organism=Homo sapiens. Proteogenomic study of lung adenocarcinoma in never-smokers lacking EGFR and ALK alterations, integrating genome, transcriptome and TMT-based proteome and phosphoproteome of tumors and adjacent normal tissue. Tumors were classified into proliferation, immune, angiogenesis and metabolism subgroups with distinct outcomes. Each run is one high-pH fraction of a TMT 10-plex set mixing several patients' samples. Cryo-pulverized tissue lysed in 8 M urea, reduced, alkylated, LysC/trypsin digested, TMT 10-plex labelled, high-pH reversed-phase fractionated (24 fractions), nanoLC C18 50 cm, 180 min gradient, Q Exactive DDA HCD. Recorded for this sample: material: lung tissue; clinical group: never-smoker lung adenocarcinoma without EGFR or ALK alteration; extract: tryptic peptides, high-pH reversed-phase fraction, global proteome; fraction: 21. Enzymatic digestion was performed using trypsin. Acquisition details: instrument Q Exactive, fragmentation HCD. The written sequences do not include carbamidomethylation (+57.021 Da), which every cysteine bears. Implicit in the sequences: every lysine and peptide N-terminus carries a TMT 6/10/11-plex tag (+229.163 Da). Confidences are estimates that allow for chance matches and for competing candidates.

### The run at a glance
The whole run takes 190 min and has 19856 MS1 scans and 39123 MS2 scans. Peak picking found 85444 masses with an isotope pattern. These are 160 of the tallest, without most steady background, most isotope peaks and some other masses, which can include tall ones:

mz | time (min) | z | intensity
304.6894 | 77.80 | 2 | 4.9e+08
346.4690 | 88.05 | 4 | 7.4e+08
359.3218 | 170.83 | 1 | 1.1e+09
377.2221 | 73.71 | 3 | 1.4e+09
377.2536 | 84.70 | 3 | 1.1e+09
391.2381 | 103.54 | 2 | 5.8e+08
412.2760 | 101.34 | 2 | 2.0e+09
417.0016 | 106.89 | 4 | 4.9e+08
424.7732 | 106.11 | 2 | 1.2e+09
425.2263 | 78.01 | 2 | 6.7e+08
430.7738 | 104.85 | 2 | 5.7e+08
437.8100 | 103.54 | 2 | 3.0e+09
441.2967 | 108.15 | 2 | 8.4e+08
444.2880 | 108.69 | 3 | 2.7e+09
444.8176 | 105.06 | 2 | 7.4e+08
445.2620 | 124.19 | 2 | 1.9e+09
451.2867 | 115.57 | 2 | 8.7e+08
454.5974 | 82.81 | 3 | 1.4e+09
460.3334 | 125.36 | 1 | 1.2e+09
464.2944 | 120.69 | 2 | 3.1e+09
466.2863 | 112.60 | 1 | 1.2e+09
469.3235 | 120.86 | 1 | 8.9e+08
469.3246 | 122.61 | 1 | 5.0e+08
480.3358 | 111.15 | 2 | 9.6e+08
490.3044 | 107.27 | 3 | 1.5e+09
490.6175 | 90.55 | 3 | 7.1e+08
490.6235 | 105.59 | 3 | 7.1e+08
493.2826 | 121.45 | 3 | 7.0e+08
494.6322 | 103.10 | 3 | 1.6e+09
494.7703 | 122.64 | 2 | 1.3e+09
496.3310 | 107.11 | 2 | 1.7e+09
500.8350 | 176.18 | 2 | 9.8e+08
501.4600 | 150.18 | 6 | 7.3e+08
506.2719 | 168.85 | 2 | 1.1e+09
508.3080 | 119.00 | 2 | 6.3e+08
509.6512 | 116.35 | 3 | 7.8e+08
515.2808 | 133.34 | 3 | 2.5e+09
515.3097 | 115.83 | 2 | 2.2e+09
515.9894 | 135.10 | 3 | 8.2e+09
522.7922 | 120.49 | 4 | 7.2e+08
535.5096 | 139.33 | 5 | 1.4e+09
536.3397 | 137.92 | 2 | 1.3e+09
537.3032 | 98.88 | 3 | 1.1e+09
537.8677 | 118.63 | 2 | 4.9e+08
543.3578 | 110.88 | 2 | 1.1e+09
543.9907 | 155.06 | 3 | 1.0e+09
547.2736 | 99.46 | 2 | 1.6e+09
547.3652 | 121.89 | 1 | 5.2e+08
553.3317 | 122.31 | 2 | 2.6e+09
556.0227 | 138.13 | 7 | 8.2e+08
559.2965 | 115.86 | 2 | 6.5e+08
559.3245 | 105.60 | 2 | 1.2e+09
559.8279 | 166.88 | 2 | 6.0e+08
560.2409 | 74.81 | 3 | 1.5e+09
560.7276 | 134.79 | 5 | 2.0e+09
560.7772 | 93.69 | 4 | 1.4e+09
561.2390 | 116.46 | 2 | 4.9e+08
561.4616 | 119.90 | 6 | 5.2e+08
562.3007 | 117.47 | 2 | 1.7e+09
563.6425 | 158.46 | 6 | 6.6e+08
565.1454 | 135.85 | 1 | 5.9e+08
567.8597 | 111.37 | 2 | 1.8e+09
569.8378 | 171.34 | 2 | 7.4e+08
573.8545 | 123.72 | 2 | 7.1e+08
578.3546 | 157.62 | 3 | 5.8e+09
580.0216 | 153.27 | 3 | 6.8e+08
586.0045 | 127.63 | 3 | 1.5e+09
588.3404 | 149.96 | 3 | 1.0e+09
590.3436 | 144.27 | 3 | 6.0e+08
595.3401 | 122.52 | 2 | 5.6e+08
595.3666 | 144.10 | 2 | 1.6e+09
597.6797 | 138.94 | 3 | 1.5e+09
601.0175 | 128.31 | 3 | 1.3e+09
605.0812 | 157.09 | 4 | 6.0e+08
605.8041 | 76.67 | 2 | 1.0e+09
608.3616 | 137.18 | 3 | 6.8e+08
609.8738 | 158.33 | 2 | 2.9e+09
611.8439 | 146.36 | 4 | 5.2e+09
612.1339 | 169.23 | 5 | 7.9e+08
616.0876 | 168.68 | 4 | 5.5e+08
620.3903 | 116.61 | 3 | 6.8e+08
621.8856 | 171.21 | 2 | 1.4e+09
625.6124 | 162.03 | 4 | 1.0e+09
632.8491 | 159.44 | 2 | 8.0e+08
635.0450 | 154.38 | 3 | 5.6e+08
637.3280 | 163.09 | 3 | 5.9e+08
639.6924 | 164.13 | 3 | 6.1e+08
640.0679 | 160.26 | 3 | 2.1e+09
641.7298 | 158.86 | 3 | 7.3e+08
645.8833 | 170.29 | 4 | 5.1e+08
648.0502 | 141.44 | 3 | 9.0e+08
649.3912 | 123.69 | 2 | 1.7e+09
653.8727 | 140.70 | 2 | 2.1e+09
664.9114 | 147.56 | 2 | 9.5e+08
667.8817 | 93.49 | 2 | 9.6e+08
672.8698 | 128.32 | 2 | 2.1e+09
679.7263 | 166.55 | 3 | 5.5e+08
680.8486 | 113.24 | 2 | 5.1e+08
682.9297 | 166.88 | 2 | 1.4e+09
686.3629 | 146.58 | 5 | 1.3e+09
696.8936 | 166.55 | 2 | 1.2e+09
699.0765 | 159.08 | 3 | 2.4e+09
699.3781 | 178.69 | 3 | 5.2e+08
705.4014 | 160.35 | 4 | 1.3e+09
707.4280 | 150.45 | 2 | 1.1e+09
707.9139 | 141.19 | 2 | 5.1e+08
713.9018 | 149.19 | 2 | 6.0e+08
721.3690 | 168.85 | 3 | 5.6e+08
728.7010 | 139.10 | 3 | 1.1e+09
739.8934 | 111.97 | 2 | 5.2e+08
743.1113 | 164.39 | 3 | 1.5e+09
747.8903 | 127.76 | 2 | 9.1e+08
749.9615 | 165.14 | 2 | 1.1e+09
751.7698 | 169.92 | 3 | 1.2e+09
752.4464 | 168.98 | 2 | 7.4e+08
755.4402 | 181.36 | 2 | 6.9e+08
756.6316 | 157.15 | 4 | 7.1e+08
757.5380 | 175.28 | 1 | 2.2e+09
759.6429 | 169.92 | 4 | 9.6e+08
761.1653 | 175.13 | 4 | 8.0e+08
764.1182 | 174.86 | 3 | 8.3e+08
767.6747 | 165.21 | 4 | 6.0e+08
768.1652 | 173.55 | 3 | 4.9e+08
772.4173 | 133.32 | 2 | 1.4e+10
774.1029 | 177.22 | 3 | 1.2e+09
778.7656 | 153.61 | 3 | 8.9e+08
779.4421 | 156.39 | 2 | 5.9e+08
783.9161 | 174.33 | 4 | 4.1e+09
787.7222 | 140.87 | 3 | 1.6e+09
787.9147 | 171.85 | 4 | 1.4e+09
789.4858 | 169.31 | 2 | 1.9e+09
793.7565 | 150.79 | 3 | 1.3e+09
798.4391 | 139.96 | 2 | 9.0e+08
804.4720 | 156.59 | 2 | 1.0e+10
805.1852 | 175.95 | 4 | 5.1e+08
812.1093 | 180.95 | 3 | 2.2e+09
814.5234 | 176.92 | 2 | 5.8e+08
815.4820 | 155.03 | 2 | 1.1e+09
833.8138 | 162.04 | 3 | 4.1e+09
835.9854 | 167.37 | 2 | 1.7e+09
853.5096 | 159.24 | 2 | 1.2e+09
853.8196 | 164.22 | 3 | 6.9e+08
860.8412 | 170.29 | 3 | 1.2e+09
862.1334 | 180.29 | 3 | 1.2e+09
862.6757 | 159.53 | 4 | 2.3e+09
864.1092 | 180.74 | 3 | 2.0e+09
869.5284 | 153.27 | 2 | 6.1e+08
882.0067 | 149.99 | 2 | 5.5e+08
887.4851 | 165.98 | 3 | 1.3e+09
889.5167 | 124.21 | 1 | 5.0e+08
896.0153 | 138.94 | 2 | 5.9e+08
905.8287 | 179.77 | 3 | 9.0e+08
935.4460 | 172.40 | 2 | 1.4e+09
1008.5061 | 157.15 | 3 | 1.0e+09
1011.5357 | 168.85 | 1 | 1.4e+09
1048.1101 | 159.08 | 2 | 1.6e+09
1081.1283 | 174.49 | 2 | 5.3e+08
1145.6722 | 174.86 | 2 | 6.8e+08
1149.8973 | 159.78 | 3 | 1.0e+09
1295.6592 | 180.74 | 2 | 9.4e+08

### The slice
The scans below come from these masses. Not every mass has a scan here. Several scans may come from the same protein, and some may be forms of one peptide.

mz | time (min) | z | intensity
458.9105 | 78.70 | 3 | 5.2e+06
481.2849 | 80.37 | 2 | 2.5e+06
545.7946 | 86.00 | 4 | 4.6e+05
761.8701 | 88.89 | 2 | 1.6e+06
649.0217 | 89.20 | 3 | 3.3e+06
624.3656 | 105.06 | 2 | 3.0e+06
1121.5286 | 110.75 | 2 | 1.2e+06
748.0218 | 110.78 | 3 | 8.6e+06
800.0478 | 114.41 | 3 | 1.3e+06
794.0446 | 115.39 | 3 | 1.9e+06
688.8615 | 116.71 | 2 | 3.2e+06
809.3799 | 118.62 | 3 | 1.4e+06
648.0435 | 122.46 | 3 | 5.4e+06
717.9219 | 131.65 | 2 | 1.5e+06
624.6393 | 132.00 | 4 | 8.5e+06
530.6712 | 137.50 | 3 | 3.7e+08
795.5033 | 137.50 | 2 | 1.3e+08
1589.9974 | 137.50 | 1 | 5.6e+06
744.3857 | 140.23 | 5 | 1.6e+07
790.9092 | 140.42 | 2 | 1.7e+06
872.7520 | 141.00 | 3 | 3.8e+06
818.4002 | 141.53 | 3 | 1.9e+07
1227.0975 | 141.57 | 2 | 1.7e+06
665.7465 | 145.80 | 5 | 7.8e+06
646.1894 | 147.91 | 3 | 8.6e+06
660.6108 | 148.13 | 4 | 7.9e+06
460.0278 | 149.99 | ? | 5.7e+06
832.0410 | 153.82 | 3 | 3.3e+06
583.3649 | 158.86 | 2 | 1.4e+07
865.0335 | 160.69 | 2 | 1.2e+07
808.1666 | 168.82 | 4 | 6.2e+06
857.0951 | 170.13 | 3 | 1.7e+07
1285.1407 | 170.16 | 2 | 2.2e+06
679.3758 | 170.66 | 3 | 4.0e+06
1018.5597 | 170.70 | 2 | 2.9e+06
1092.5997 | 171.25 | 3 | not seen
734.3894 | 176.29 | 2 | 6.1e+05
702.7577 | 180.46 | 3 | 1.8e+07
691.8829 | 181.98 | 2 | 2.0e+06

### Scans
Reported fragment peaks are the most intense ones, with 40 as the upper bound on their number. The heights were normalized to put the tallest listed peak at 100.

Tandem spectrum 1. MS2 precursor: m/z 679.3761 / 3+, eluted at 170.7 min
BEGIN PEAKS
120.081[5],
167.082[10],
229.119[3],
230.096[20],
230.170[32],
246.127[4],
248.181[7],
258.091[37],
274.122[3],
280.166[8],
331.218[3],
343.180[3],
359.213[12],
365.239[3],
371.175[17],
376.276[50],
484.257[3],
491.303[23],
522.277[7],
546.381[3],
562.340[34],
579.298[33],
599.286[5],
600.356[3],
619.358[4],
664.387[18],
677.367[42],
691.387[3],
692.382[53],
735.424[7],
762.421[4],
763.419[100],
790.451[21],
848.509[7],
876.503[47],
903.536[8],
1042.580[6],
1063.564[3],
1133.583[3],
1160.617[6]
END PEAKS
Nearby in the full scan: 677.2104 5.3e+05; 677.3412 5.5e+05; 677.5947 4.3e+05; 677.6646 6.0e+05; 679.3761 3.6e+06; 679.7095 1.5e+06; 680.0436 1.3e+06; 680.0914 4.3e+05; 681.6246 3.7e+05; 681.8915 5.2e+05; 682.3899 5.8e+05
Fragment ions:
ion	m/z
internal-LD	229.119
internal-PC-CO	230.096
tag ion	230.170
internal-CL-CO	246.127
internal-PC	258.091
internal-CL	274.122
a1	331.218
b1	359.213
internal-LPC	371.175
y1	376.276
internal-LPCL	484.257
y2	491.303
b2	522.277
y3	562.340
b3	579.298
internal-PCLLD	599.286
a4	664.387
y4	677.367
b4	692.382
a5	735.424
b5	763.419
y5	790.451
a6	848.509
b6	876.503
y6	903.536
y7	1063.564
b8	1133.583
y8	1160.617
Top hit: EYGIALPCLLDADK (prob. 99%)

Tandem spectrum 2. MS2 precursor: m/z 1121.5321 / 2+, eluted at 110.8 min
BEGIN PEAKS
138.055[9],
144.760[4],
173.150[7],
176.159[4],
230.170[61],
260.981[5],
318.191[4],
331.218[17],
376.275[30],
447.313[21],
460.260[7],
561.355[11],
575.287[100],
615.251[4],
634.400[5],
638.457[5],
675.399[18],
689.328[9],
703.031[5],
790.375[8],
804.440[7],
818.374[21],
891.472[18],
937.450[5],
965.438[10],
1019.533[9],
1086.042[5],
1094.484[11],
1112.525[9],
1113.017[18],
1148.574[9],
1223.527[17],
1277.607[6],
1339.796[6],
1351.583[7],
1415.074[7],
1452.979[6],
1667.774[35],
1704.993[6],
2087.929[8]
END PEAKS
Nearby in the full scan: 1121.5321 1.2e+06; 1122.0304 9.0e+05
Fragment ions:
ion	m/z
tag ion	230.170
b1	331.218
y1	376.275
y2	447.313
b2	460.260
y3	561.355
b3	575.287
y4	675.399
b5	689.328
a6	790.375
y5	804.440
b6	818.374
y6	891.472
a7	937.450
b7	965.438
y8	1019.533
b8	1094.484
prec-H2O++	1112.525
prec-NH3++	1113.017
y9	1148.574
b9	1223.527
y10	1277.607
b11	1351.583
y14	1667.774
Top hit: TEDGGEFEEGASENNAK (prob. 99%)

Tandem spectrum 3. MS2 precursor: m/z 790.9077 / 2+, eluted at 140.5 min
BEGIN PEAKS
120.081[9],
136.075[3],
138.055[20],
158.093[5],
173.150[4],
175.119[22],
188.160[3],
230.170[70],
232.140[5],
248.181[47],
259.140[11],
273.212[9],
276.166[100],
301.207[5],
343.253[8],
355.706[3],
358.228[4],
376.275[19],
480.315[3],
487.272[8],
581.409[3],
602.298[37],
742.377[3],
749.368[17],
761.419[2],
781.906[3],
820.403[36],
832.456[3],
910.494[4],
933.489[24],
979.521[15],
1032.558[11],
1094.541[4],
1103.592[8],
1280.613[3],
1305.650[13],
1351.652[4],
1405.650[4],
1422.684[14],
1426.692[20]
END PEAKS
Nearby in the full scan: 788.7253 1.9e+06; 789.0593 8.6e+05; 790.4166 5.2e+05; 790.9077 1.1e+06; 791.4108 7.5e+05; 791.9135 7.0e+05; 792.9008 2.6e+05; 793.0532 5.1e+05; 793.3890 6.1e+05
Fragment ions:
ion	m/z
Imm-F	120.081
y1-NH3	158.093
y1	175.119
tag ion	230.170
y2-NH3	259.140
a1	273.212
y2	276.166
b1	301.207
b2	358.228
b3	487.272
b4	602.298
b5	749.368
y7	761.419
prec-H2O++	781.906
b6	820.403
y8	832.456
b7	933.489
y9	979.521
b8	1032.558
y10	1094.541
b9	1103.592
y12	1280.613
b11	1305.650
Top hit: AGEDFAIVASDTR (prob. 99%)

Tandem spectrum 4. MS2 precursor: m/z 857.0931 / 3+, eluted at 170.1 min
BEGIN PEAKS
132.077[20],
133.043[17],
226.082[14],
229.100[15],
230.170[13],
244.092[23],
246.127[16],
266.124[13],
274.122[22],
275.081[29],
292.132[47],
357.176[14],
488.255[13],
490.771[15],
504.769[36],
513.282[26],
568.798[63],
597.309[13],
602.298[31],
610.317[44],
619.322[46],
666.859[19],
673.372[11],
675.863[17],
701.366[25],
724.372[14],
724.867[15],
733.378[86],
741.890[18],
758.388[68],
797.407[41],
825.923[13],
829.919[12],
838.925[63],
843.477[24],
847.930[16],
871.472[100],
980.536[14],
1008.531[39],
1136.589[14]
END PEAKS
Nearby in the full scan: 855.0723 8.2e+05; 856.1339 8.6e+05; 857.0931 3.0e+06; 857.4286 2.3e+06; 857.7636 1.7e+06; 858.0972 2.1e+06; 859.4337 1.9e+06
Fragment ions:
ion	m/z
Imm-C(cam)	133.043
internal-EN-H2O	226.082
tag ion	230.170
internal-EN	244.092
internal-HQ	266.124
y2-H2O	274.122
internal-NC	275.081
y2	292.132
internal-LDQ	357.176
b2	488.255
b7++	504.769
b8++	568.798
b3	602.298
b9-H2O++	610.317
b9++	619.322
b10-H2O++	666.859
a4	673.372
b10++	675.863
b4	701.366
b11-H2O++	724.372
b11-NH3++	724.867
b11++	733.378
b5	758.388
b12++	797.407
b13-H2O++	838.925
a6	843.477
b13++	847.930
b6	871.472
a7	980.536
b7	1008.531
b8	1136.589
Top hit: EENVGLHQTLDQTLNELNCI (prob. 99%)

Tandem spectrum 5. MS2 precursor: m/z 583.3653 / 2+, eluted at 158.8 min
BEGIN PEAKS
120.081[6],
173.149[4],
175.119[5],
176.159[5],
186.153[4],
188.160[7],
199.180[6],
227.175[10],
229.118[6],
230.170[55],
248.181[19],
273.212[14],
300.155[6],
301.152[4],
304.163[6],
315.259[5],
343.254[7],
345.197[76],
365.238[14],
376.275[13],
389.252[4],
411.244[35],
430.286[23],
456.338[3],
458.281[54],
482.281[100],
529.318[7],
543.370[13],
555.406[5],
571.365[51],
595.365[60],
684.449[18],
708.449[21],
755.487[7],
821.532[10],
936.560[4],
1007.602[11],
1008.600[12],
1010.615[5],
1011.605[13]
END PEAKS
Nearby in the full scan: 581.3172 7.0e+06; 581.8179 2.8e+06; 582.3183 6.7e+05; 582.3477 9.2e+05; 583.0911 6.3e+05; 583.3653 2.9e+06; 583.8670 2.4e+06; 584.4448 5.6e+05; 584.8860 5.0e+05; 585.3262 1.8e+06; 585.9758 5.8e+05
Fragment ions:
ion	m/z
y1	175.119
internal-IL-CO	199.180
internal-IL	227.175
tag ion	230.170
b1	345.197
a2	430.286
b2	458.281
y4	482.281
a3	543.370
b3	571.365
y5	595.365
b4	684.449
y6	708.449
y7	821.532
Top hit: DILLIGHR (prob. 98%)

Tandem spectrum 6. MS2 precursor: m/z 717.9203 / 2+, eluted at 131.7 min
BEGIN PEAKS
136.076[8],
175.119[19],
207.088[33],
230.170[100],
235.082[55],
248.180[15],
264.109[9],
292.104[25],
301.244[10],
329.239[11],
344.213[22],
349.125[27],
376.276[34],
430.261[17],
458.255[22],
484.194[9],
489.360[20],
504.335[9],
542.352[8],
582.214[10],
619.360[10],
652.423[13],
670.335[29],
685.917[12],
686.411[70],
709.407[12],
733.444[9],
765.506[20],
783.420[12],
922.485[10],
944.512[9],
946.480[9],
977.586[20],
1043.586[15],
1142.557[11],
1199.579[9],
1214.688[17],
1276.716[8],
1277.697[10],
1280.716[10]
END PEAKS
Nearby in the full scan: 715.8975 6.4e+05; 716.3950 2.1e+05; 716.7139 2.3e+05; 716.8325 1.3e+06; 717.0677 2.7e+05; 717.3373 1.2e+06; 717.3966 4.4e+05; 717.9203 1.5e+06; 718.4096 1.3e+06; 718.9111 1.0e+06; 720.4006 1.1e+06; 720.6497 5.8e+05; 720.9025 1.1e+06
Fragment ions:
ion	m/z
Imm-Y	136.076
tag ion	230.170
b1	344.213
y1	376.276
a2	430.261
b2	458.255
y2	489.360
y3	652.423
b4	670.335
prec-NH3++	709.407
y4	765.506
b5	783.420
b6	946.480
y6	977.586
Top hit: NNPDLYLK (prob. 99%)

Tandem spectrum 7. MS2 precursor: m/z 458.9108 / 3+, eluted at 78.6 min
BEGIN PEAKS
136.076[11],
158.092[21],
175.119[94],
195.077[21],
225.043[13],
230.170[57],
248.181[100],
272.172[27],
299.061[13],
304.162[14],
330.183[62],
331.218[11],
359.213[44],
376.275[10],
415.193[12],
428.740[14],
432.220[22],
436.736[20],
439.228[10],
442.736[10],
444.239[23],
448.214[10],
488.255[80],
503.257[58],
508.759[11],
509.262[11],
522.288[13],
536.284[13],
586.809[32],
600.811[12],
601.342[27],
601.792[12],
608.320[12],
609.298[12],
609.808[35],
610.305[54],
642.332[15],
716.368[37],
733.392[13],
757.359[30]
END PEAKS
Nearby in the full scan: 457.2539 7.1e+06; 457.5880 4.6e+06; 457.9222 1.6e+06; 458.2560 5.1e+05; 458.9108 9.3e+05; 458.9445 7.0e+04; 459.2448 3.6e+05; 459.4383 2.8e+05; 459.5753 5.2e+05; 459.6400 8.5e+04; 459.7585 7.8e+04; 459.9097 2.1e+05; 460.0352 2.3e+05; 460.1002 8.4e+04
Fragment ions:
ion	m/z
y1-NH3	158.092
y1	175.119
tag ion	230.170
y2	304.162
y5++	330.183
a1	331.218
b1	359.213
y3-NH3	415.193
y3	432.220
b5++	436.736
y7++	444.239
b2	488.255
y4	503.257
y8++	508.759
y8++ 13C	509.262
b7++	536.284
b8++	600.811
b3	601.342
y5-NH3	642.332
b4	716.368
y6-NH3	757.359
Top hit: EELDRAQER (prob. 99%)

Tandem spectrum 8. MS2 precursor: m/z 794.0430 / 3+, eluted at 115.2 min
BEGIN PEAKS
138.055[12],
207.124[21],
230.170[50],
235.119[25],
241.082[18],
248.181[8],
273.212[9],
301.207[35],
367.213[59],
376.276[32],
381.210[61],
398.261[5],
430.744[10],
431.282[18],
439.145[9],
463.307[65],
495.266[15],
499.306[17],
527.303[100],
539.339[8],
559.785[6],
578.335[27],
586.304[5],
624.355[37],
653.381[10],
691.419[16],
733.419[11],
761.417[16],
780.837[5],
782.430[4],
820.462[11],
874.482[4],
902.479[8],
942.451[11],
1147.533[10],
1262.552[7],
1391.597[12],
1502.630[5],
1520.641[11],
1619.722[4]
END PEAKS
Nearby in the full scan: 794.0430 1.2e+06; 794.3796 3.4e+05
Fragment ions:
ion	m/z
internal-PH-CO	207.124
tag ion	230.170
internal-PH	235.119
a1	273.212
b1	301.207
y1	376.276
b5++	381.210
b2	398.261
b6++	430.744
y2	463.307
b7++	495.266
a3	499.306
b3	527.303
b8++	559.785
y3	578.335
b4	624.355
y4	691.419
a5	733.419
b5	761.417
b12++	780.837
y5	820.462
y8	1147.533
y9	1262.552
y10	1391.597
y11-H2O	1502.630
y11	1520.641
y12	1619.722
Top hit: APEPHVEEDD[Dehydrated]DDELDSK (prob. 30%); or APEPHVEEDDD[Dehydrated]DELDSK (prob. 30%); or APEPHVEEDDDD[Dehydrated]ELDSK (prob. 25%); or APEPHVEED[Dehydrated]DDDELDSK (prob. 5%)
Too few site-determining ions to place the modification firmly.

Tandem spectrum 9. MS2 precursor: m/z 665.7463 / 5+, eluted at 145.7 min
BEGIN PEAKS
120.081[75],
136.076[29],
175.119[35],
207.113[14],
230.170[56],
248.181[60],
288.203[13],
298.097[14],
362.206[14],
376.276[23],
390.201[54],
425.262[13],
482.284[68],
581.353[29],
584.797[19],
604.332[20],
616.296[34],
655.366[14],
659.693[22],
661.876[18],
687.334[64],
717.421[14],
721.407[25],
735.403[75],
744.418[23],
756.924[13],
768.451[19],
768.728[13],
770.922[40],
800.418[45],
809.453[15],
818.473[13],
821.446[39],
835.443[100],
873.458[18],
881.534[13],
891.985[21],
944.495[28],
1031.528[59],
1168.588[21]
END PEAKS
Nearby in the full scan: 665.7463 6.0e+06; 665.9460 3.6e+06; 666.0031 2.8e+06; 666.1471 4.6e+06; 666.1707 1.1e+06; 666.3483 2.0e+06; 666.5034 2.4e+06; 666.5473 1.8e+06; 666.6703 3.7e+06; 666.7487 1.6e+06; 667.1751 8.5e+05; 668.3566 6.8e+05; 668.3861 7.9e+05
Fragment ions:
ion	m/z
Imm-Y	136.076
y1	175.119
tag ion	230.170
y2	288.203
internal-CH	298.097
a1	362.206
b1	390.201
y3	425.262
y4	482.284
y5	581.353
y10++	584.797
b3	604.332
b10-H2O++	661.876
b4	717.421
b11++	735.403
y6	744.418
b12++	770.922
b13++	835.443
y7	873.458
b14++	891.985
y8	944.495
y9	1031.528
y10	1168.588
Top hit: CLTLTPRPATEAELLTCHSAEYVGHLR (prob. 99%)

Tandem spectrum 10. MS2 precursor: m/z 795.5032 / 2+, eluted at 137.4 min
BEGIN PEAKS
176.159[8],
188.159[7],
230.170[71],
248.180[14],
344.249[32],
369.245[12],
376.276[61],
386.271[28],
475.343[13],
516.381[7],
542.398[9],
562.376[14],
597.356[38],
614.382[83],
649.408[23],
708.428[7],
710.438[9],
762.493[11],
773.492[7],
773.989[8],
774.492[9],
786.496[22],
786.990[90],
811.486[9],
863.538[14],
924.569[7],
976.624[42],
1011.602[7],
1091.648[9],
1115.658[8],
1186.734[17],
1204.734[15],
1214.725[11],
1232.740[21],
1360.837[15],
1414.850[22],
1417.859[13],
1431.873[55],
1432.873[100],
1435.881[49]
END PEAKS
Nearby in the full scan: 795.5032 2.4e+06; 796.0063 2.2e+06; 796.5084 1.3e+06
Fragment ions:
ion	m/z
tag ion	230.170
y1	376.276
b1	386.271
y2	475.343
y3	562.376
b3-NH3	597.356
b3	614.382
y4	649.408
b4-NH3	710.438
y5	762.493
prec-H2O++	786.496
prec-NH3++	786.990
b5-NH3	811.486
y6	863.538
b6-NH3	924.569
y7	976.624
b7-NH3	1011.602
y8	1091.648
b8	1115.658
y9-H2O	1186.734
y9	1204.734
b9	1214.725
Top hit: RIDITLSSVK (prob. 99%)

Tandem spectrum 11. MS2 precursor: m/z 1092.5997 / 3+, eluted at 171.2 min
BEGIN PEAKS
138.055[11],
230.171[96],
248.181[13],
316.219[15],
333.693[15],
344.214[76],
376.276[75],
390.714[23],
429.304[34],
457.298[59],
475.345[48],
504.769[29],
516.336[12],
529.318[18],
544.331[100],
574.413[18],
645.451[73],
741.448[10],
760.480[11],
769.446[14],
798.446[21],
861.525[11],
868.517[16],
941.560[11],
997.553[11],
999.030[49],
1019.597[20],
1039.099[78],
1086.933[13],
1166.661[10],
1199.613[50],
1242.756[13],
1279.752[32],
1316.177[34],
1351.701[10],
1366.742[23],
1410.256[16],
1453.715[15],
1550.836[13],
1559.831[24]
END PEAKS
Fragment ions:
ion	m/z
tag ion	230.171
a1	316.219
b1	344.214
y1	376.276
a2	429.304
b2	457.298
y2	475.345
a3	516.336
b3	544.331
y3	574.413
y4	645.451
a6	741.448
y5	760.480
b6	769.446
y6	861.525
b7	868.517
b8	997.553
b18++	999.030
y8	1019.597
y18++	1039.099
prec-NH3+++	1086.933
y9	1166.661
b10	1199.613
y10	1279.752
b24++	1316.177
b25++	1351.701
y25++	1366.742
y26++	1410.256
Top hit: NLSPGAVESDVRGITGVDLFGTTDAVVK (prob. 99%)

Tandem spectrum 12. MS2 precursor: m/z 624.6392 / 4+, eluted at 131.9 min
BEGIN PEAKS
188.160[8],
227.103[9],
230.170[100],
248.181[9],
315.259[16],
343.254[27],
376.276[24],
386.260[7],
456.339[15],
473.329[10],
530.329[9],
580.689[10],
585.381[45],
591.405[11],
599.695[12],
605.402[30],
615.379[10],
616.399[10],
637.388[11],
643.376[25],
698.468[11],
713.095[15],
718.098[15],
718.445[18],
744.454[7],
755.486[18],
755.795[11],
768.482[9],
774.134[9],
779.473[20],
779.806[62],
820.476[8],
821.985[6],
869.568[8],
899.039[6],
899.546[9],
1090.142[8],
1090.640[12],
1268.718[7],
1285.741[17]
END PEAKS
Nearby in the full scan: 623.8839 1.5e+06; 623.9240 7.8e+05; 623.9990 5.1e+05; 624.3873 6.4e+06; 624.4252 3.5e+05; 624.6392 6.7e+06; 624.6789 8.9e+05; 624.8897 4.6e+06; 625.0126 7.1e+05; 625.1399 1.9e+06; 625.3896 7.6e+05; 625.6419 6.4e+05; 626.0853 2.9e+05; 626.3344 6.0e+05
Fragment ions:
ion	m/z
internal-PE	227.103
tag ion	230.170
a1	315.259
b1	343.254
y1	376.276
b2	456.339
y7++	530.329
y11+++	580.689
b3	585.381
y12+++	599.695
b7++	605.402
y3-NH3	616.399
y13+++	637.388
y9++	643.376
b4	698.468
y15+++	718.098
b9++	718.445
y4-NH3	744.454
b5	755.486
y12++	899.039
y12++ 13C	899.546
y9-NH3	1268.718
y9	1285.741
Top hit: LLELGPKPEVAQQTRK with an M+1 precursor (prob. 99%)

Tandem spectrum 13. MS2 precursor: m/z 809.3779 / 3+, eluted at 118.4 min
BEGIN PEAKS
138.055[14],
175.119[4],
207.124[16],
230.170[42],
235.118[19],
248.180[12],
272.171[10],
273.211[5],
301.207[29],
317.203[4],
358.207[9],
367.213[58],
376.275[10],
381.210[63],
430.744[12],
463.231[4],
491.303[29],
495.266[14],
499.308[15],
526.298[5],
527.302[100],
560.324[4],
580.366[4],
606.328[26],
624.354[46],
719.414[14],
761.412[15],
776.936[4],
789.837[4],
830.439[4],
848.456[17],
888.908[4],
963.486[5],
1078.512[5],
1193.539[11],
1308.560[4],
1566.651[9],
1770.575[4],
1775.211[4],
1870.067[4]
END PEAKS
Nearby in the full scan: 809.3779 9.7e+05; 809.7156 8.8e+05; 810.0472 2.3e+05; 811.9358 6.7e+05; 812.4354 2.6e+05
Fragment ions:
ion	m/z
internal-PH-CO	207.124
tag ion	230.170
internal-PH	235.118
a1	273.211
b1	301.207
y1	376.275
b5++	381.210
b6++	430.744
internal-EPHV	463.231
y2	491.303
b7++	495.266
a3	499.308
b3	527.302
y3	606.328
b4	624.354
y4	719.414
b5	761.412
b12++	789.837
y5-H2O	830.439
y5	848.456
y6	963.486
y7	1078.512
y8	1193.539
y9	1308.560
y11	1566.651
Top hit: APEPHVEEDDDDELDS[Formyl]K (prob. 90%)

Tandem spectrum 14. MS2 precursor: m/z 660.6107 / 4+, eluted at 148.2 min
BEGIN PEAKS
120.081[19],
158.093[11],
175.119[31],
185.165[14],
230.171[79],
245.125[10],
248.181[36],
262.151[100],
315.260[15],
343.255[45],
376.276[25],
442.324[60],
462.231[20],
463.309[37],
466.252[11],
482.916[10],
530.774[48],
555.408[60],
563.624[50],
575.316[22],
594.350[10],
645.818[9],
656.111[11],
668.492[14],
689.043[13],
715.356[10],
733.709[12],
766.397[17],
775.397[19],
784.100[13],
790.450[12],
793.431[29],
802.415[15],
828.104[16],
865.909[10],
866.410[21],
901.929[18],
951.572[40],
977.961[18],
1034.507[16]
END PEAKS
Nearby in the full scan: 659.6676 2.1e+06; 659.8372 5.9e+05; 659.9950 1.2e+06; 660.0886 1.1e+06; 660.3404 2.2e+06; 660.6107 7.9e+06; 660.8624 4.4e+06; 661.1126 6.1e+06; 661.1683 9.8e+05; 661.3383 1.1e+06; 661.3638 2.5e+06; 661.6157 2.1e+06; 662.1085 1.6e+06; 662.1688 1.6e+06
Fragment ions:
ion	m/z
y1-NH3	158.093
y1	175.119
tag ion	230.171
y2-NH3	245.125
y2	262.151
a1	315.260
b1	343.255
b2	442.324
y4	462.231
y8++	466.252
y12+++	482.916
y9++	530.774
b3	555.408
y14+++	563.624
y5	575.316
y11++	645.818
prec-H2O++++	656.111
b4	668.492
b16+++	689.043
y12-NH3++	715.356
y20+++	766.397
y7	775.397
b12++	790.450
b19+++	793.431
b7	951.572
y17-NH3++	977.961
y18-NH3++	1034.507
Top hit: LVIIEGD[Dehydrated]LERTEERAELAESR (prob. 65%); or LVIIE[Dehydrated]GDLERTEERAELAESR (prob. 25%)
Too few site-determining ions to place the modification firmly.

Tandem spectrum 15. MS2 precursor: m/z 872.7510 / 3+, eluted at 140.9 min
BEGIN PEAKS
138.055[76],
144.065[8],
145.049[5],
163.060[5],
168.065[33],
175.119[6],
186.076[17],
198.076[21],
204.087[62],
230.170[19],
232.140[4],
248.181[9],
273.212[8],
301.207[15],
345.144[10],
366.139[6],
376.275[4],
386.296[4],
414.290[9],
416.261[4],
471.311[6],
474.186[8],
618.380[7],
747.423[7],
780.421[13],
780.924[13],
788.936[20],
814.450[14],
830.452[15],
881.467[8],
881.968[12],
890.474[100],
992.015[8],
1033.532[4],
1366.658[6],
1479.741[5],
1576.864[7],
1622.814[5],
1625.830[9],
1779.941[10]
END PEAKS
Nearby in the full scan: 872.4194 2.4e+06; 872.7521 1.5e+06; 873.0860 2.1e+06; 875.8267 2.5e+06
Fragment ions:
ion	m/z
HexNAc fragment oxonium	138.055
HexNAc fragment oxonium	144.065
HexNAc-2H2O oxonium	168.065
y1	175.119
HexNAc-H2O oxonium	186.076
HexNAc oxonium	204.087
tag ion	230.170
y2	232.140
a1	273.212
b1	301.207
HexHexNAc oxonium	366.139
a2	386.296
b2	414.290
y4	416.261
b3	471.311
b4	618.380
b5	747.423
Y0++	788.936
y8	830.452
Y1++	890.474
Y2++	992.015
Y0	1576.864
Y1	1779.941
Top hit: ALGFEN[Glycan:HexNAc2Hex3Fuc1]ATQALGR with an M+1 precursor (prob. 90%)

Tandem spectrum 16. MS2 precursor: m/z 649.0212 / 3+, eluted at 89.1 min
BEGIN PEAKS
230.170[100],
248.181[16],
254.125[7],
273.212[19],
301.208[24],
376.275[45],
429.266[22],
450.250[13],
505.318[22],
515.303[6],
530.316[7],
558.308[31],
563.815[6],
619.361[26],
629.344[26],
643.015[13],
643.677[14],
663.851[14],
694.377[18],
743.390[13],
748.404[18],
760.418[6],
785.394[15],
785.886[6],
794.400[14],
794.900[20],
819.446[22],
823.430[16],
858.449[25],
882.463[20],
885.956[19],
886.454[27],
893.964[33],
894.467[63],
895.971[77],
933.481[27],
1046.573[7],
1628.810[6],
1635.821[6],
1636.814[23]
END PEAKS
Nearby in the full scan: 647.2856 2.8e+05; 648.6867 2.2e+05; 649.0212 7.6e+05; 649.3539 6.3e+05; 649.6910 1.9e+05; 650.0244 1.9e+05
Fragment ions:
ion	m/z
tag ion	230.170
a1	273.212
b1	301.208
y1	376.275
b2	429.266
b6++	450.250
y2	505.318
a3	530.316
b3	558.308
b8++	563.815
y3	619.361
b4	629.344
prec-H2O+++	643.015
b10++	663.851
y10++	694.377
b5	743.390
y4	748.404
b12++	785.394
y5	819.446
b6-NH3	882.463
y6	933.481
y7	1046.573
Top hit: AQEANRLNAENEK (prob. 99%)

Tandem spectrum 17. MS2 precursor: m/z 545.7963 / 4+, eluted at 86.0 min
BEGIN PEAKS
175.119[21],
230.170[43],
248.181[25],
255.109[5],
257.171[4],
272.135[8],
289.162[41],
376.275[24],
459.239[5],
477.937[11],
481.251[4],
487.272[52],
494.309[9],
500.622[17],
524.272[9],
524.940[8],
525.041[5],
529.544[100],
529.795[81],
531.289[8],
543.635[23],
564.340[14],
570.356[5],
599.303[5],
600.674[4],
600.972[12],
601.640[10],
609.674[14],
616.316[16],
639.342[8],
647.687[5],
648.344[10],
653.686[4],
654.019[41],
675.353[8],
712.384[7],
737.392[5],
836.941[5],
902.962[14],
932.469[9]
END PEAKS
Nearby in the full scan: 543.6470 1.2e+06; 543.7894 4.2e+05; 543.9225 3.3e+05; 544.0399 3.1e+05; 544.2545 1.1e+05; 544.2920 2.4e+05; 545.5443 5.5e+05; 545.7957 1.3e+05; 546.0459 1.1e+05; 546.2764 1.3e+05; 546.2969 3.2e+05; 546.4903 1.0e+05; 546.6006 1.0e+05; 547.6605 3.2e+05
Fragment ions:
ion	m/z
y1	175.119
tag ion	230.170
y2-NH3	272.135
y2	289.162
b3	487.272
y6++	494.309
prec-CH4SO++++	529.544
prec-CH4SO++++ 13C	529.795
y4	531.289
b4	616.316
Top hit: AADESERGM[Oxidation]KVIENR with an M+1 precursor (prob. 85%); or something unlisted (prob. 15%)

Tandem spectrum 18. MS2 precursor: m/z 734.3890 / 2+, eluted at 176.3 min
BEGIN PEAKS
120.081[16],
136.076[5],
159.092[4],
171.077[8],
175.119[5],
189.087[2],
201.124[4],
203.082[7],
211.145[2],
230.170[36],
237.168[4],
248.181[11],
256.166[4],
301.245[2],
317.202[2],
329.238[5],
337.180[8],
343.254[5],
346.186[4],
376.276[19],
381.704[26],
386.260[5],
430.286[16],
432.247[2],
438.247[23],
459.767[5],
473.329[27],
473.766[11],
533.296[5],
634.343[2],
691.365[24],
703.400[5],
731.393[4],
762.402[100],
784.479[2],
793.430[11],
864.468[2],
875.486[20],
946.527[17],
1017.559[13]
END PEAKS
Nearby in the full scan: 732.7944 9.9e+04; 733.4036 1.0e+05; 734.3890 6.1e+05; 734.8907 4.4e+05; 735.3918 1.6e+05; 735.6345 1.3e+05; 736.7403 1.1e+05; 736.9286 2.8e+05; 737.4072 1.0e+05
Fragment ions:
ion	m/z
y2-H2O	189.087
tag ion	230.170
internal-AIA	256.166
b2	432.247
b3	533.296
b4	634.343
b5	691.365
b6	762.402
b7	875.486
b8	946.527
b9	1017.559
Top hit: AMTTGAIAAMLST (prob. 99%)

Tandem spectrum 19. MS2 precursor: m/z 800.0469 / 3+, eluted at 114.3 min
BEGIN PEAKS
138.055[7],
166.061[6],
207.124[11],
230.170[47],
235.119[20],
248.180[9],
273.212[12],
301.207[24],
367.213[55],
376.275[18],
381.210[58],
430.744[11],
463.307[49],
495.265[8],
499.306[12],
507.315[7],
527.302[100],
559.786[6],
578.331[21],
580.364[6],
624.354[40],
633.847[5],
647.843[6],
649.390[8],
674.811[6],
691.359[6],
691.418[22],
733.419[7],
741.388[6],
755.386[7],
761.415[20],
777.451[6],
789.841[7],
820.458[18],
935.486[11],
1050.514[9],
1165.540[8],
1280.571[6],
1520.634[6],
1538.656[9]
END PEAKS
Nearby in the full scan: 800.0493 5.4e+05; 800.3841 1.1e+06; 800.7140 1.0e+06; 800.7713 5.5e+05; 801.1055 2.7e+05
Compared with scan 13, the neutral mass is about 27.99 Da lighter. Shared peaks include scan 13's b3, b4, b5, b5++, b6++, b7++, b12++ and y1. Moved by the same mass: that scan's y2 to 463.307, y3 to 578.331, y4 to 691.418, y5 to 820.458, y6 to 935.486.
Fragment ions:
ion	m/z
internal-PH-CO	207.124
tag ion	230.170
internal-PH	235.119
a1	273.212
b1	301.207
y1	376.275
b5++	381.210
b6++	430.744
y2	463.307
b7++	495.265
a3	499.306
b3	527.302
b8++	559.786
y3	578.331
b4	624.354
b10++	674.811
y4	691.418
a5	733.419
b5	761.415
b12++	789.841
y5	820.458
y6	935.486
y7	1050.514
y8	1165.540
y9	1280.571
y11-H2O	1520.634
y11	1538.656
Top hit: APEPHVEEDDDDELDSK (prob. 99%)

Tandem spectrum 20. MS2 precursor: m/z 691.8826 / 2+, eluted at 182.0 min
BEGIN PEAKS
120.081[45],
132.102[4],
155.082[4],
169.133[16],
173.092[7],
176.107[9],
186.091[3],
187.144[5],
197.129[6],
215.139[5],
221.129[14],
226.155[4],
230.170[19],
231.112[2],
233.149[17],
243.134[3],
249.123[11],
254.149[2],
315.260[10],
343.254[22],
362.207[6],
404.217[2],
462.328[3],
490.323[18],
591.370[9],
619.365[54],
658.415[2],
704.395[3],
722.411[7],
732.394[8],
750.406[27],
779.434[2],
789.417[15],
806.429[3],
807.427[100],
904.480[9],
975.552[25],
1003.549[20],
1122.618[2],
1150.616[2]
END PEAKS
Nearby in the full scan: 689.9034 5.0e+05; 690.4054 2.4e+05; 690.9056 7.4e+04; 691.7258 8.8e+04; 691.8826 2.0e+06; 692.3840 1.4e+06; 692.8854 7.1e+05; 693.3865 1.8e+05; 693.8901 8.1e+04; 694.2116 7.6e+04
Fragment ions:
ion	m/z
Imm-F	120.081
y1	132.102
internal-GP	155.082
internal-PV-CO	169.133
internal-PV	197.129
y2-H2O	215.139
internal-FT-CO	221.129
tag ion	230.170
internal-FT-H2O	231.112
y2	233.149
internal-FT	249.123
internal-GPV	254.149
a1	315.260
b1	343.254
y3-H2O	362.207
a2	462.328
b2	490.323
a3	591.370
b3	619.365
a4	722.411
b4-H2O	732.394
b4	750.406
a5	779.434
b5-H2O	789.417
b5	807.427
b6	904.480
a7	975.552
b7	1003.549
a8	1122.618
b8	1150.616
Top hit: IFEMGPVFTL (prob. 99%)

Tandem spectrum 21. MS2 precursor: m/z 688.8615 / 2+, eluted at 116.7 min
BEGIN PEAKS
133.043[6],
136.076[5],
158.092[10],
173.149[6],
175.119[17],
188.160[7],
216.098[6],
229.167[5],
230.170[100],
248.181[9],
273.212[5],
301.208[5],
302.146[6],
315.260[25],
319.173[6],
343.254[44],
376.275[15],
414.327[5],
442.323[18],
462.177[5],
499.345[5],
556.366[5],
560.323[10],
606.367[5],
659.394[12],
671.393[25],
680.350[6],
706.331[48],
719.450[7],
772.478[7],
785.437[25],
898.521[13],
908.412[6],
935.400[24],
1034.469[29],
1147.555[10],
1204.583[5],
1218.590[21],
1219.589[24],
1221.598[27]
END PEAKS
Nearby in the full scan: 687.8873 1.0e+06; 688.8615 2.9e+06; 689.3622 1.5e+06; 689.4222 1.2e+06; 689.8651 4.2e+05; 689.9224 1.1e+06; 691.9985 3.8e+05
Fragment ions:
ion	m/z
Imm-C(cam)	133.043
y1-NH3	158.092
y1	175.119
tag ion	230.170
y3-NH3	302.146
a1	315.260
y3	319.173
b1	343.254
a2	414.327
b2	442.323
y4-NH3	462.177
b3	499.345
b4	556.366
b5	671.393
prec-NH3++	680.350
y6	706.331
b6	785.437
b7	898.521
y9	935.400
y10	1034.469
Top hit: LVGGDNLCSGR (prob. 99%)
Probable co-eluting peptide: GTTAVLTEK, charge 2, m/z 689.42; its peaks: y1 376.275, b4 560.323, y3 606.367, b5 659.394, y4 719.450, b6 772.478

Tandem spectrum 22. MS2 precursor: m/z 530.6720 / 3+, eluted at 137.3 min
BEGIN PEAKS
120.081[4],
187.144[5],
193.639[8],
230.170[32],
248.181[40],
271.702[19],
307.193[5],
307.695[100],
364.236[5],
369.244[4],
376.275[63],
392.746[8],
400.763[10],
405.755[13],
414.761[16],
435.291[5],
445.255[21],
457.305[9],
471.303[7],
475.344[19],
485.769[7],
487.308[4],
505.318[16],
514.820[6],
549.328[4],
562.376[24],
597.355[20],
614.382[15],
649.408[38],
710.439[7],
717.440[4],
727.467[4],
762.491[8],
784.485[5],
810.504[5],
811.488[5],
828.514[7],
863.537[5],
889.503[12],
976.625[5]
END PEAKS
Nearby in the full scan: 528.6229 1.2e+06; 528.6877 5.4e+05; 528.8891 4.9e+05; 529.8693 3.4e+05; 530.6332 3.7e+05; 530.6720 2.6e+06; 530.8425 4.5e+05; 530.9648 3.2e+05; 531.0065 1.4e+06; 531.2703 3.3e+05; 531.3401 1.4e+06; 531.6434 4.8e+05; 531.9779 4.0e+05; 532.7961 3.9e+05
Same neutral mass as scan 10, at another charge and at about the same time. The peaks in common include that scan's b3, y1, y2, y3, y4, y5, y6 and y7.
Fragment ions:
ion	m/z
b1++	193.639
tag ion	230.170
b3++	307.695
b4++	364.236
y1	376.275
b5-H2O++	405.755
b5++	414.761
b6++	471.303
y2	475.344
b7++	514.820
b8-H2O++	549.328
y3	562.376
b3-NH3	597.355
b3	614.382
y4	649.408
b4-NH3	710.439
b4	727.467
y5	762.491
b5-H2O	810.504
b5-NH3	811.488
b5	828.514
y6	863.537
y7	976.625
Top hit: RIDITLSSVK (prob. 99%)

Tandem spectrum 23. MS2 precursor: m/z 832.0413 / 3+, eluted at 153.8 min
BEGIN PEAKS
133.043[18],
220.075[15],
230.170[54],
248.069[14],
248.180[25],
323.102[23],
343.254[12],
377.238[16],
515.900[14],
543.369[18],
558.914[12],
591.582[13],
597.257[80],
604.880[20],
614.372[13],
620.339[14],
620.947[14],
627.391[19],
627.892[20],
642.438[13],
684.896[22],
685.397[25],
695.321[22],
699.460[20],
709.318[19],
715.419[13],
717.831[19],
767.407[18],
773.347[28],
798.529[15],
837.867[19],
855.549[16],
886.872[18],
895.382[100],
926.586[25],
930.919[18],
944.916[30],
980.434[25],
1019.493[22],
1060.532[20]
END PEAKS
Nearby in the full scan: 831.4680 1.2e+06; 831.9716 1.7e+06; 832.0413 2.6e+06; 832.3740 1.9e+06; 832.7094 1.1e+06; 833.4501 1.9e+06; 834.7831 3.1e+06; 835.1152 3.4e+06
Fragment ions:
ion	m/z
Imm-C(cam)	133.043
tag ion	230.170
y3	323.102
b1	377.238
b3	620.339
b9++	709.318
b4	767.407
b10++	773.347
b11++	837.867
b12-NH3++	886.872
b12++	895.382
b13++	944.916
b14++	980.434
b6	1019.493
Top hit: FWGFHDCTHQEDVAVICSG (prob. 99%)

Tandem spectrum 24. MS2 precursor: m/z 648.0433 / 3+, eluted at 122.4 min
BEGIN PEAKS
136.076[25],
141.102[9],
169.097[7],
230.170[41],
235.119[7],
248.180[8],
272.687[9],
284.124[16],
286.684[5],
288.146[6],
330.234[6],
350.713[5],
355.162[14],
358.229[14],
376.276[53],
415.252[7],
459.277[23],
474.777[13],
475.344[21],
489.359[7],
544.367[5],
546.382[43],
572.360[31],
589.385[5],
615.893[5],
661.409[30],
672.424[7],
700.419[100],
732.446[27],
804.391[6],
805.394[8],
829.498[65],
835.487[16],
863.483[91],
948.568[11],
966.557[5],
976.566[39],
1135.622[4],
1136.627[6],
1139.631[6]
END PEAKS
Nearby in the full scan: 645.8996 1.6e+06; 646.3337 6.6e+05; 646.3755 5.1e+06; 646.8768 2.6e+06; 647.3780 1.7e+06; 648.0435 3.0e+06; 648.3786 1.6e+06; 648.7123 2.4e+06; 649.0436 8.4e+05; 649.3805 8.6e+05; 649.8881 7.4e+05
Fragment ions:
ion	m/z
Imm-Y	136.076
internal-PA-CO	141.102
internal-PA	169.097
tag ion	230.170
internal-HP	235.119
internal-PAD	284.124
a1	330.234
internal-PADA	355.162
b1	358.229
y1	376.276
y6++	415.252
b2	459.277
y7-H2O++	474.777
y2	475.344
a3	544.367
y3	546.382
b3	572.360
y4	661.409
a4	672.424
b4	700.419
y5	732.446
y6	829.498
a5	835.487
b5	863.483
a6	948.568
y7	966.557
b6	976.566
Top hit: QTIQYIHPADAVK (prob. 99%)

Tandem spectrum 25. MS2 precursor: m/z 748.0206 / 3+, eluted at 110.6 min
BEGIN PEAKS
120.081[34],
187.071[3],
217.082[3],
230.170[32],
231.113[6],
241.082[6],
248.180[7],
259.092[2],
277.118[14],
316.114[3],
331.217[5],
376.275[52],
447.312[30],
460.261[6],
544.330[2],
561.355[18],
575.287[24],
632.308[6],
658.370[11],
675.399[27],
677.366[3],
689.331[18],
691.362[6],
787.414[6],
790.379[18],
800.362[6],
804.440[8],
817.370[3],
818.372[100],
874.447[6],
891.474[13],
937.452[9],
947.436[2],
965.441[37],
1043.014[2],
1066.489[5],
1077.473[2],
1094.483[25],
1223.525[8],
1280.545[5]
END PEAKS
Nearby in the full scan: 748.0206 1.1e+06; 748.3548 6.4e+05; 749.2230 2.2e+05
The same neutral mass as scan 2, at another charge and at about the same time. Shared peaks include scan 2's b8, b9, y1, y2, y3, y4, y5 and y6.
Fragment ions:
ion	m/z
Imm-F	120.081
internal-GE	187.071
internal-SE	217.082
tag ion	230.170
internal-EE-H2O	241.082
internal-EE	259.092
internal-EF	277.118
internal-EEG	316.114
b1	331.217
y1	376.275
y2	447.312
b2	460.261
y3-NH3	544.330
y3	561.355
b3	575.287
b4	632.308
y4-NH3	658.370
y4	675.399
b5	689.331
y5-NH3	787.414
a6	790.379
b6-H2O	800.362
y5	804.440
b6	818.372
y6-NH3	874.447
y6	891.474
a7	937.452
b7-H2O	947.436
b7	965.441
a8	1066.489
b8	1094.483
b9	1223.525
b10	1280.545
Top hit: TEDGGEFEEGASENNAK (prob. 99%)

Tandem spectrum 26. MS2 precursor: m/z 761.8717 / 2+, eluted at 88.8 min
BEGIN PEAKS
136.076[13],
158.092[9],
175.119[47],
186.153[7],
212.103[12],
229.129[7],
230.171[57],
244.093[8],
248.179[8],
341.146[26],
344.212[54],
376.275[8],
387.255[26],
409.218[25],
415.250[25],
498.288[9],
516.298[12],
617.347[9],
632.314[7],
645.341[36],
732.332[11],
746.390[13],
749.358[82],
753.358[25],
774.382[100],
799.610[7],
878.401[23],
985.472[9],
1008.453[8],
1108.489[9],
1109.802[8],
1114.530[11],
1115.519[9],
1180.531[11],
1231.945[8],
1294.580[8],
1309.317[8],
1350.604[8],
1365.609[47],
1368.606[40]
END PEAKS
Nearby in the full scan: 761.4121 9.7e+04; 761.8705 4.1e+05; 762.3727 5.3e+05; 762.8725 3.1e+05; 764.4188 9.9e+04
Fragment ions:
ion	m/z
Imm-Y	136.076
y1-NH3	158.092
y1	175.119
internal-PN	212.103
y2-NH3	229.129
tag ion	230.171
internal-NE	244.093
internal-EPN	341.146
b1	344.212
a2	387.255
y3	409.218
b2	415.250
b3-H2O	498.288
b3	516.298
a4	617.347
b4	645.341
y6-NH3	732.332
a5	746.390
y6	749.358
prec-NH3++	753.358
b5	774.382
y7	878.401
b7	985.472
y9	1108.489
b8	1114.530
Top hit: NATEEPNEYAR (prob. 99%)

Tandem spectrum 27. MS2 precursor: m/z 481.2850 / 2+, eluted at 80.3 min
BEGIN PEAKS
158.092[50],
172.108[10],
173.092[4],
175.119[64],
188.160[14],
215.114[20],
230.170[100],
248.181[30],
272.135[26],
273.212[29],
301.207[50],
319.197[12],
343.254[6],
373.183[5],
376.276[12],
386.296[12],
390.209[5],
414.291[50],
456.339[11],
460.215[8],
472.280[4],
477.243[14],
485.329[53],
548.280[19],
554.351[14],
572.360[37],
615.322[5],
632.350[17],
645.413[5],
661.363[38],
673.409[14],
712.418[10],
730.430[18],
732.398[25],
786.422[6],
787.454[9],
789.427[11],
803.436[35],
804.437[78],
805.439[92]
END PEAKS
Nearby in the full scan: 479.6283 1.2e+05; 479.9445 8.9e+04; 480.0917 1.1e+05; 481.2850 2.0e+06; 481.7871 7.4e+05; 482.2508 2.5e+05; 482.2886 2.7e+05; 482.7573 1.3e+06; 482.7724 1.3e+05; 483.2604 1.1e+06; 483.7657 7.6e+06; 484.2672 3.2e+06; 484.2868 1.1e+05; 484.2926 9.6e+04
Fragment ions:
ion	m/z
y1-NH3	158.092
y1	175.119
y2-NH3	215.114
tag ion	230.170
y3-NH3	272.135
a1	273.212
b1	301.207
y4-NH3	373.183
a2	386.296
y4	390.209
b2	414.291
y5-NH3	460.215
prec-H2O++	472.280
y5	477.243
b3	485.329
y6	548.280
b4-H2O	554.351
b4	572.360
a5	645.413
y7	661.363
b5	673.409
b6-H2O	712.418
b6	730.430
b7	787.454
Top hit: ALASTGGR (prob. 99%)

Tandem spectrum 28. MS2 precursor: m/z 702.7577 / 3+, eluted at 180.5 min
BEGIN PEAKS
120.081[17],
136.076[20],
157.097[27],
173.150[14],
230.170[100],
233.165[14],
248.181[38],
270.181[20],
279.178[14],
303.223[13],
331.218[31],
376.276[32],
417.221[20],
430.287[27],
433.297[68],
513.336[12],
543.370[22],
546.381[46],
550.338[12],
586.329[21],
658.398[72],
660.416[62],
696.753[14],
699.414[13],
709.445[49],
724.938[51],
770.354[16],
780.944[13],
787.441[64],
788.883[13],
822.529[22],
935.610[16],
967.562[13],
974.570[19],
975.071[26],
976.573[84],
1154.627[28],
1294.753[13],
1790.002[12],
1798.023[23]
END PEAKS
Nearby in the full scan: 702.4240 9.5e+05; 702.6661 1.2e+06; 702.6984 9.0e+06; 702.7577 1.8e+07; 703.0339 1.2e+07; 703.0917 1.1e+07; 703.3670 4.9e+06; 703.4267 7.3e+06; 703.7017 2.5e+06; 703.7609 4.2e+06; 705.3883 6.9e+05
Fragment ions: none made
Top hit: unidentified

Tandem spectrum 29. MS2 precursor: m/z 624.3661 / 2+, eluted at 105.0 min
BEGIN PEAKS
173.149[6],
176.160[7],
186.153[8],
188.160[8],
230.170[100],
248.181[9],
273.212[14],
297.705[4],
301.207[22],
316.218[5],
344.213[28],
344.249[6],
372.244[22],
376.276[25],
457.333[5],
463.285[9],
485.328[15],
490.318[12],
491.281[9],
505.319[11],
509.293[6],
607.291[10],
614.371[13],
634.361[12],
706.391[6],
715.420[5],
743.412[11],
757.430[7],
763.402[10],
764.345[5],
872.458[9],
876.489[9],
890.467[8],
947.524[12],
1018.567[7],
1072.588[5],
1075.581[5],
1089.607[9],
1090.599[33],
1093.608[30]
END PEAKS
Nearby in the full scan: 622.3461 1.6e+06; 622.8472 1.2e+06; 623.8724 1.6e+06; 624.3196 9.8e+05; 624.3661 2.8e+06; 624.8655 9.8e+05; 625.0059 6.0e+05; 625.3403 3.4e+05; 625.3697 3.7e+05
Fragment ions:
ion	m/z
tag ion	230.170
a1	273.212
b1	301.207
a2	344.249
b2	372.244
y1	376.276
a3	457.333
b3	485.328
y2	505.319
b4	614.371
y3	634.361
a5	715.420
b5	743.412
y4	763.402
b6	872.458
y5	876.489
y6	947.524
Top hit: AALEEEK (prob. 99%)

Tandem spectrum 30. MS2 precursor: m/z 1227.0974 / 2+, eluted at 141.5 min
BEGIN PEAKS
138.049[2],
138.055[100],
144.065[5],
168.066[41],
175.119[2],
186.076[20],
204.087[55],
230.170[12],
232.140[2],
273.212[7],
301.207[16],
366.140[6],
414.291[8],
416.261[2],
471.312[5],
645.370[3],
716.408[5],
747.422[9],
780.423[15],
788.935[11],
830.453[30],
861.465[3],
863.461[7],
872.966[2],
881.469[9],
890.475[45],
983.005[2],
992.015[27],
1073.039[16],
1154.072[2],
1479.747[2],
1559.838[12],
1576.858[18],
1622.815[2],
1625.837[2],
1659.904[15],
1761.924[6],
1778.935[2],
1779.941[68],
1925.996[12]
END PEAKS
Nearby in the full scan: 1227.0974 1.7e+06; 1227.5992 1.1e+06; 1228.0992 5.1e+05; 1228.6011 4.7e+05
Fragment ions:
ion	m/z
HexNAc fragment oxonium	138.055
HexNAc fragment oxonium	144.065
HexNAc-2H2O oxonium	168.066
y1	175.119
HexNAc-H2O oxonium	186.076
HexNAc oxonium	204.087
tag ion	230.170
y2	232.140
a1	273.212
b1	301.207
HexHexNAc oxonium	366.140
b2	414.291
y4	416.261
b3	471.312
y6	645.370
y7	716.408
b5	747.422
Y0++	788.935
y8	830.453
b6	861.465
Y1++	890.475
Y2++	992.015
Y3++	1073.039
Y4++	1154.072
Y0	1576.858
Y1	1779.941
Y1+Fuc	1925.996
Top hit: ALGFEN[Glycan:HexNAc2Hex2Fuc1]ATQALGR (prob. 90%)

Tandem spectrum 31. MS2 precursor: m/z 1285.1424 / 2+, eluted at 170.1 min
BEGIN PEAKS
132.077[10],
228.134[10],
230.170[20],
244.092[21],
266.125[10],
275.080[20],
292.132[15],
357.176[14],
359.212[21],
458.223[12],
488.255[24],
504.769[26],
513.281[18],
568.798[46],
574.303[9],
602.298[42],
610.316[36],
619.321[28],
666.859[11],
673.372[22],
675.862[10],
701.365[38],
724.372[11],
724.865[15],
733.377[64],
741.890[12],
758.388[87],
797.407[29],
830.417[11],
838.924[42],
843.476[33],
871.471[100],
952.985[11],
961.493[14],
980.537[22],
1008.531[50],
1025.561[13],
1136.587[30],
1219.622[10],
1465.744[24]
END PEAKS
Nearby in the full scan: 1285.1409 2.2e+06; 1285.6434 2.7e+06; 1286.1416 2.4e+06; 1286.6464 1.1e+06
The same neutral mass as scan 4, at another charge and at about the same time. Recurring here: that scan's b5, b6, b7, b8, b10++, b11++, b12++ and y2.
Fragment ions:
ion	m/z
internal-LN	228.134
tag ion	230.170
internal-EN	244.092
internal-HQ	266.125
internal-NC	275.080
y2	292.132
internal-LDQ	357.176
b1	359.212
internal-QTLD	458.223
b2	488.255
a3	574.303
b3	602.298
b10-H2O++	666.859
a4	673.372
b10++	675.862
b4	701.365
b11-H2O++	724.372
b11-NH3++	724.865
b11++	733.377
b5	758.388
b12++	797.407
b13-H2O++	838.924
a6	843.476
b6	871.471
b15-NH3++	952.985
b15++	961.493
a7	980.537
b7	1008.531
b8	1136.587
b9-H2O	1219.622
b11	1465.744
Top hit: EENVGLHQTLDQTLNELNCI (prob. 99%)

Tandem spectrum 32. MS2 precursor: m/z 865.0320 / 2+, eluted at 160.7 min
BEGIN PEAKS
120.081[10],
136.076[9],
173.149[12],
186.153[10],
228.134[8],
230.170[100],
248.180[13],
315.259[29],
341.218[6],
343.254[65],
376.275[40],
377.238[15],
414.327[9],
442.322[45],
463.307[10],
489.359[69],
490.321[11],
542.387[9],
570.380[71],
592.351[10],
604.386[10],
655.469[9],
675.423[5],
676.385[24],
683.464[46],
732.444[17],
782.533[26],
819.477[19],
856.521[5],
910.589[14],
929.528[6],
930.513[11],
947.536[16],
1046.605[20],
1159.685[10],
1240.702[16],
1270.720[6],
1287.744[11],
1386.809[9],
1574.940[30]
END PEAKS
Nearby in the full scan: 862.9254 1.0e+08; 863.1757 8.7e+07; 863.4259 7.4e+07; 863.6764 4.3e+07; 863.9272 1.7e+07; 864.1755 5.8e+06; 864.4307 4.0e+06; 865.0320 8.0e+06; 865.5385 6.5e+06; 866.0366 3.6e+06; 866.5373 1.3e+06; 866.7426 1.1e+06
Fragment ions:
ion	m/z
internal-VQ	228.134
tag ion	230.170
a1	315.259
b1	343.254
y1	376.275
a2	414.327
b2	442.322
y2	489.359
a3	542.387
b3	570.380
y3	604.386
prec-NH3++	856.521
b8	1240.702
y8	1287.744
y9	1386.809
Top hit: LVQRRQDDIK (prob. 55%); or something unlisted (prob. 45%)

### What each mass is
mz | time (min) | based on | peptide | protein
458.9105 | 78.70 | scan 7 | EELDRAQER | TPM4 (or a close relative)
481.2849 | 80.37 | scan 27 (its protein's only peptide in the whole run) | ALASTGGR | UBASH3B (rests on one peptide)
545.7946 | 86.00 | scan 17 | AADESERGM[Oxidation]KVIENR with an M+1 precursor | TPM4 (or a close relative)
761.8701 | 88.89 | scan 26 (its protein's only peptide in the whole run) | NATEEPNEYAR | RALGAPA2 (rests on one peptide)
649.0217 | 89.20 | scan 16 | AQEANRLNAENEK | ATG16L1
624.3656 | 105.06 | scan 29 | AALEEEK | NFXL1
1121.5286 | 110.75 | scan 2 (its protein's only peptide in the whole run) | TEDGGEFEEGASENNAK | HTATSF1 (rests on one peptide)
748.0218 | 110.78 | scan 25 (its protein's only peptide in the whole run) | TEDGGEFEEGASENNAK | HTATSF1 (rests on one peptide)
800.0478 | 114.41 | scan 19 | APEPHVEEDDDDELDSK | ARHGDIB
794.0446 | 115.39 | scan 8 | APEPHVEEDD[Dehydrated]DDELDSK (site uncertain) | ARHGDIB
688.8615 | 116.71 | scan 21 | LVGGDNLCSGR | CD5L
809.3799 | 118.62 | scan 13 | APEPHVEEDDDDELDS[Formyl]K | ARHGDIB
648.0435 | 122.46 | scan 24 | QTIQYIHPADAVK | NAT10
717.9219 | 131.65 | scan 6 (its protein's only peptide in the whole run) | NNPDLYLK | TATDN1 (rests on one peptide)
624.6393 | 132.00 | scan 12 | LLELGPKPEVAQQTRK with an M+1 precursor | COPA
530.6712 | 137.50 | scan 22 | RIDITLSSVK | LGALS3BP
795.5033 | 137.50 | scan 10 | RIDITLSSVK | LGALS3BP
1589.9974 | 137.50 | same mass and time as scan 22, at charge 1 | RIDITLSSVK | LGALS3BP
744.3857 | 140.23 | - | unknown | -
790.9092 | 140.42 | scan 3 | AGEDFAIVASDTR | PSMB1
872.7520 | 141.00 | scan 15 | ALGFEN[Glycan:HexNAc2Hex3Fuc1]ATQALGR with an M+1 precursor | LGALS3BP
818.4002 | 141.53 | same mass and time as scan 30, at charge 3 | ALGFEN[Glycan:HexNAc2Hex2Fuc1]ATQALGR | LGALS3BP
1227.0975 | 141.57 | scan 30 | ALGFEN[Glycan:HexNAc2Hex2Fuc1]ATQALGR | LGALS3BP
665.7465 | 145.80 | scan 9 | CLTLTPRPATEAELLTCHSAEYVGHLR | HDAC6
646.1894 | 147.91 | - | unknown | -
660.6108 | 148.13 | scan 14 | LVIIEGD[Dehydrated]LERTEERAELAESR (site uncertain) | a variant or close relative of TPM4
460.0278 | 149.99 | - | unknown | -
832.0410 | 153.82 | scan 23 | FWGFHDCTHQEDVAVICSG | CD5L
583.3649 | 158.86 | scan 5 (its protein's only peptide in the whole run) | DILLIGHR | PITPNC1 (rests on one peptide)
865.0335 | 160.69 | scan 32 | LVQRRQDDIK (uncertain) | PAXBP1, if the peptide is right
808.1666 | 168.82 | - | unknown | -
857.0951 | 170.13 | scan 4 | EENVGLHQTLDQTLNELNCI | TPM4
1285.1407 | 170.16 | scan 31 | EENVGLHQTLDQTLNELNCI | TPM4
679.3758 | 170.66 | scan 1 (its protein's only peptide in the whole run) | EYGIALPCLLDADK | NUB1 (rests on one peptide)
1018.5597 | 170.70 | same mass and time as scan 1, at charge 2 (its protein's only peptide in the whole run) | EYGIALPCLLDADK | NUB1 (rests on one peptide)
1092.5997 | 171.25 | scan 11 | NLSPGAVESDVRGITGVDLFGTTDAVVK | COPA
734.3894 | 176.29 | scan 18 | AMTTGAIAAMLST | PSMB1
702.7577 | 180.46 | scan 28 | unknown | -
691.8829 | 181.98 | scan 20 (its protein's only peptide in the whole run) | IFEMGPVFTL | MT-CO2 (rests on one peptide)

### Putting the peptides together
- Scans 3 and 18: 2 peptides of Proteasome subunit beta type-1 (PSMB1, P20618). These scans cover residues 44-56 and 110-122 of its 241 residues.
- Scans 4, 7, 14, 17 and 31: 4 peptides of Tropomyosin alpha-4 chain (TPM4, P67936) or of its close relatives.
- Scans 10, 15, 22 and 30: 2 peptides of Galectin-3-binding protein (LGALS3BP, Q08380). These scans cover residues 64-76 and 216-225 of its 585 residues.
- Scans 11 and 12: 2 peptides of Coatomer subunit alpha (COPA, P53621). These scans cover residues 171-198 and 1128-1143 of its 1224 residues.
- Scans 21 and 23: 2 peptides of CD5 antigen-like (CD5L, O43866). These scans cover residues 246-256 and 329-347 of its 347 residues.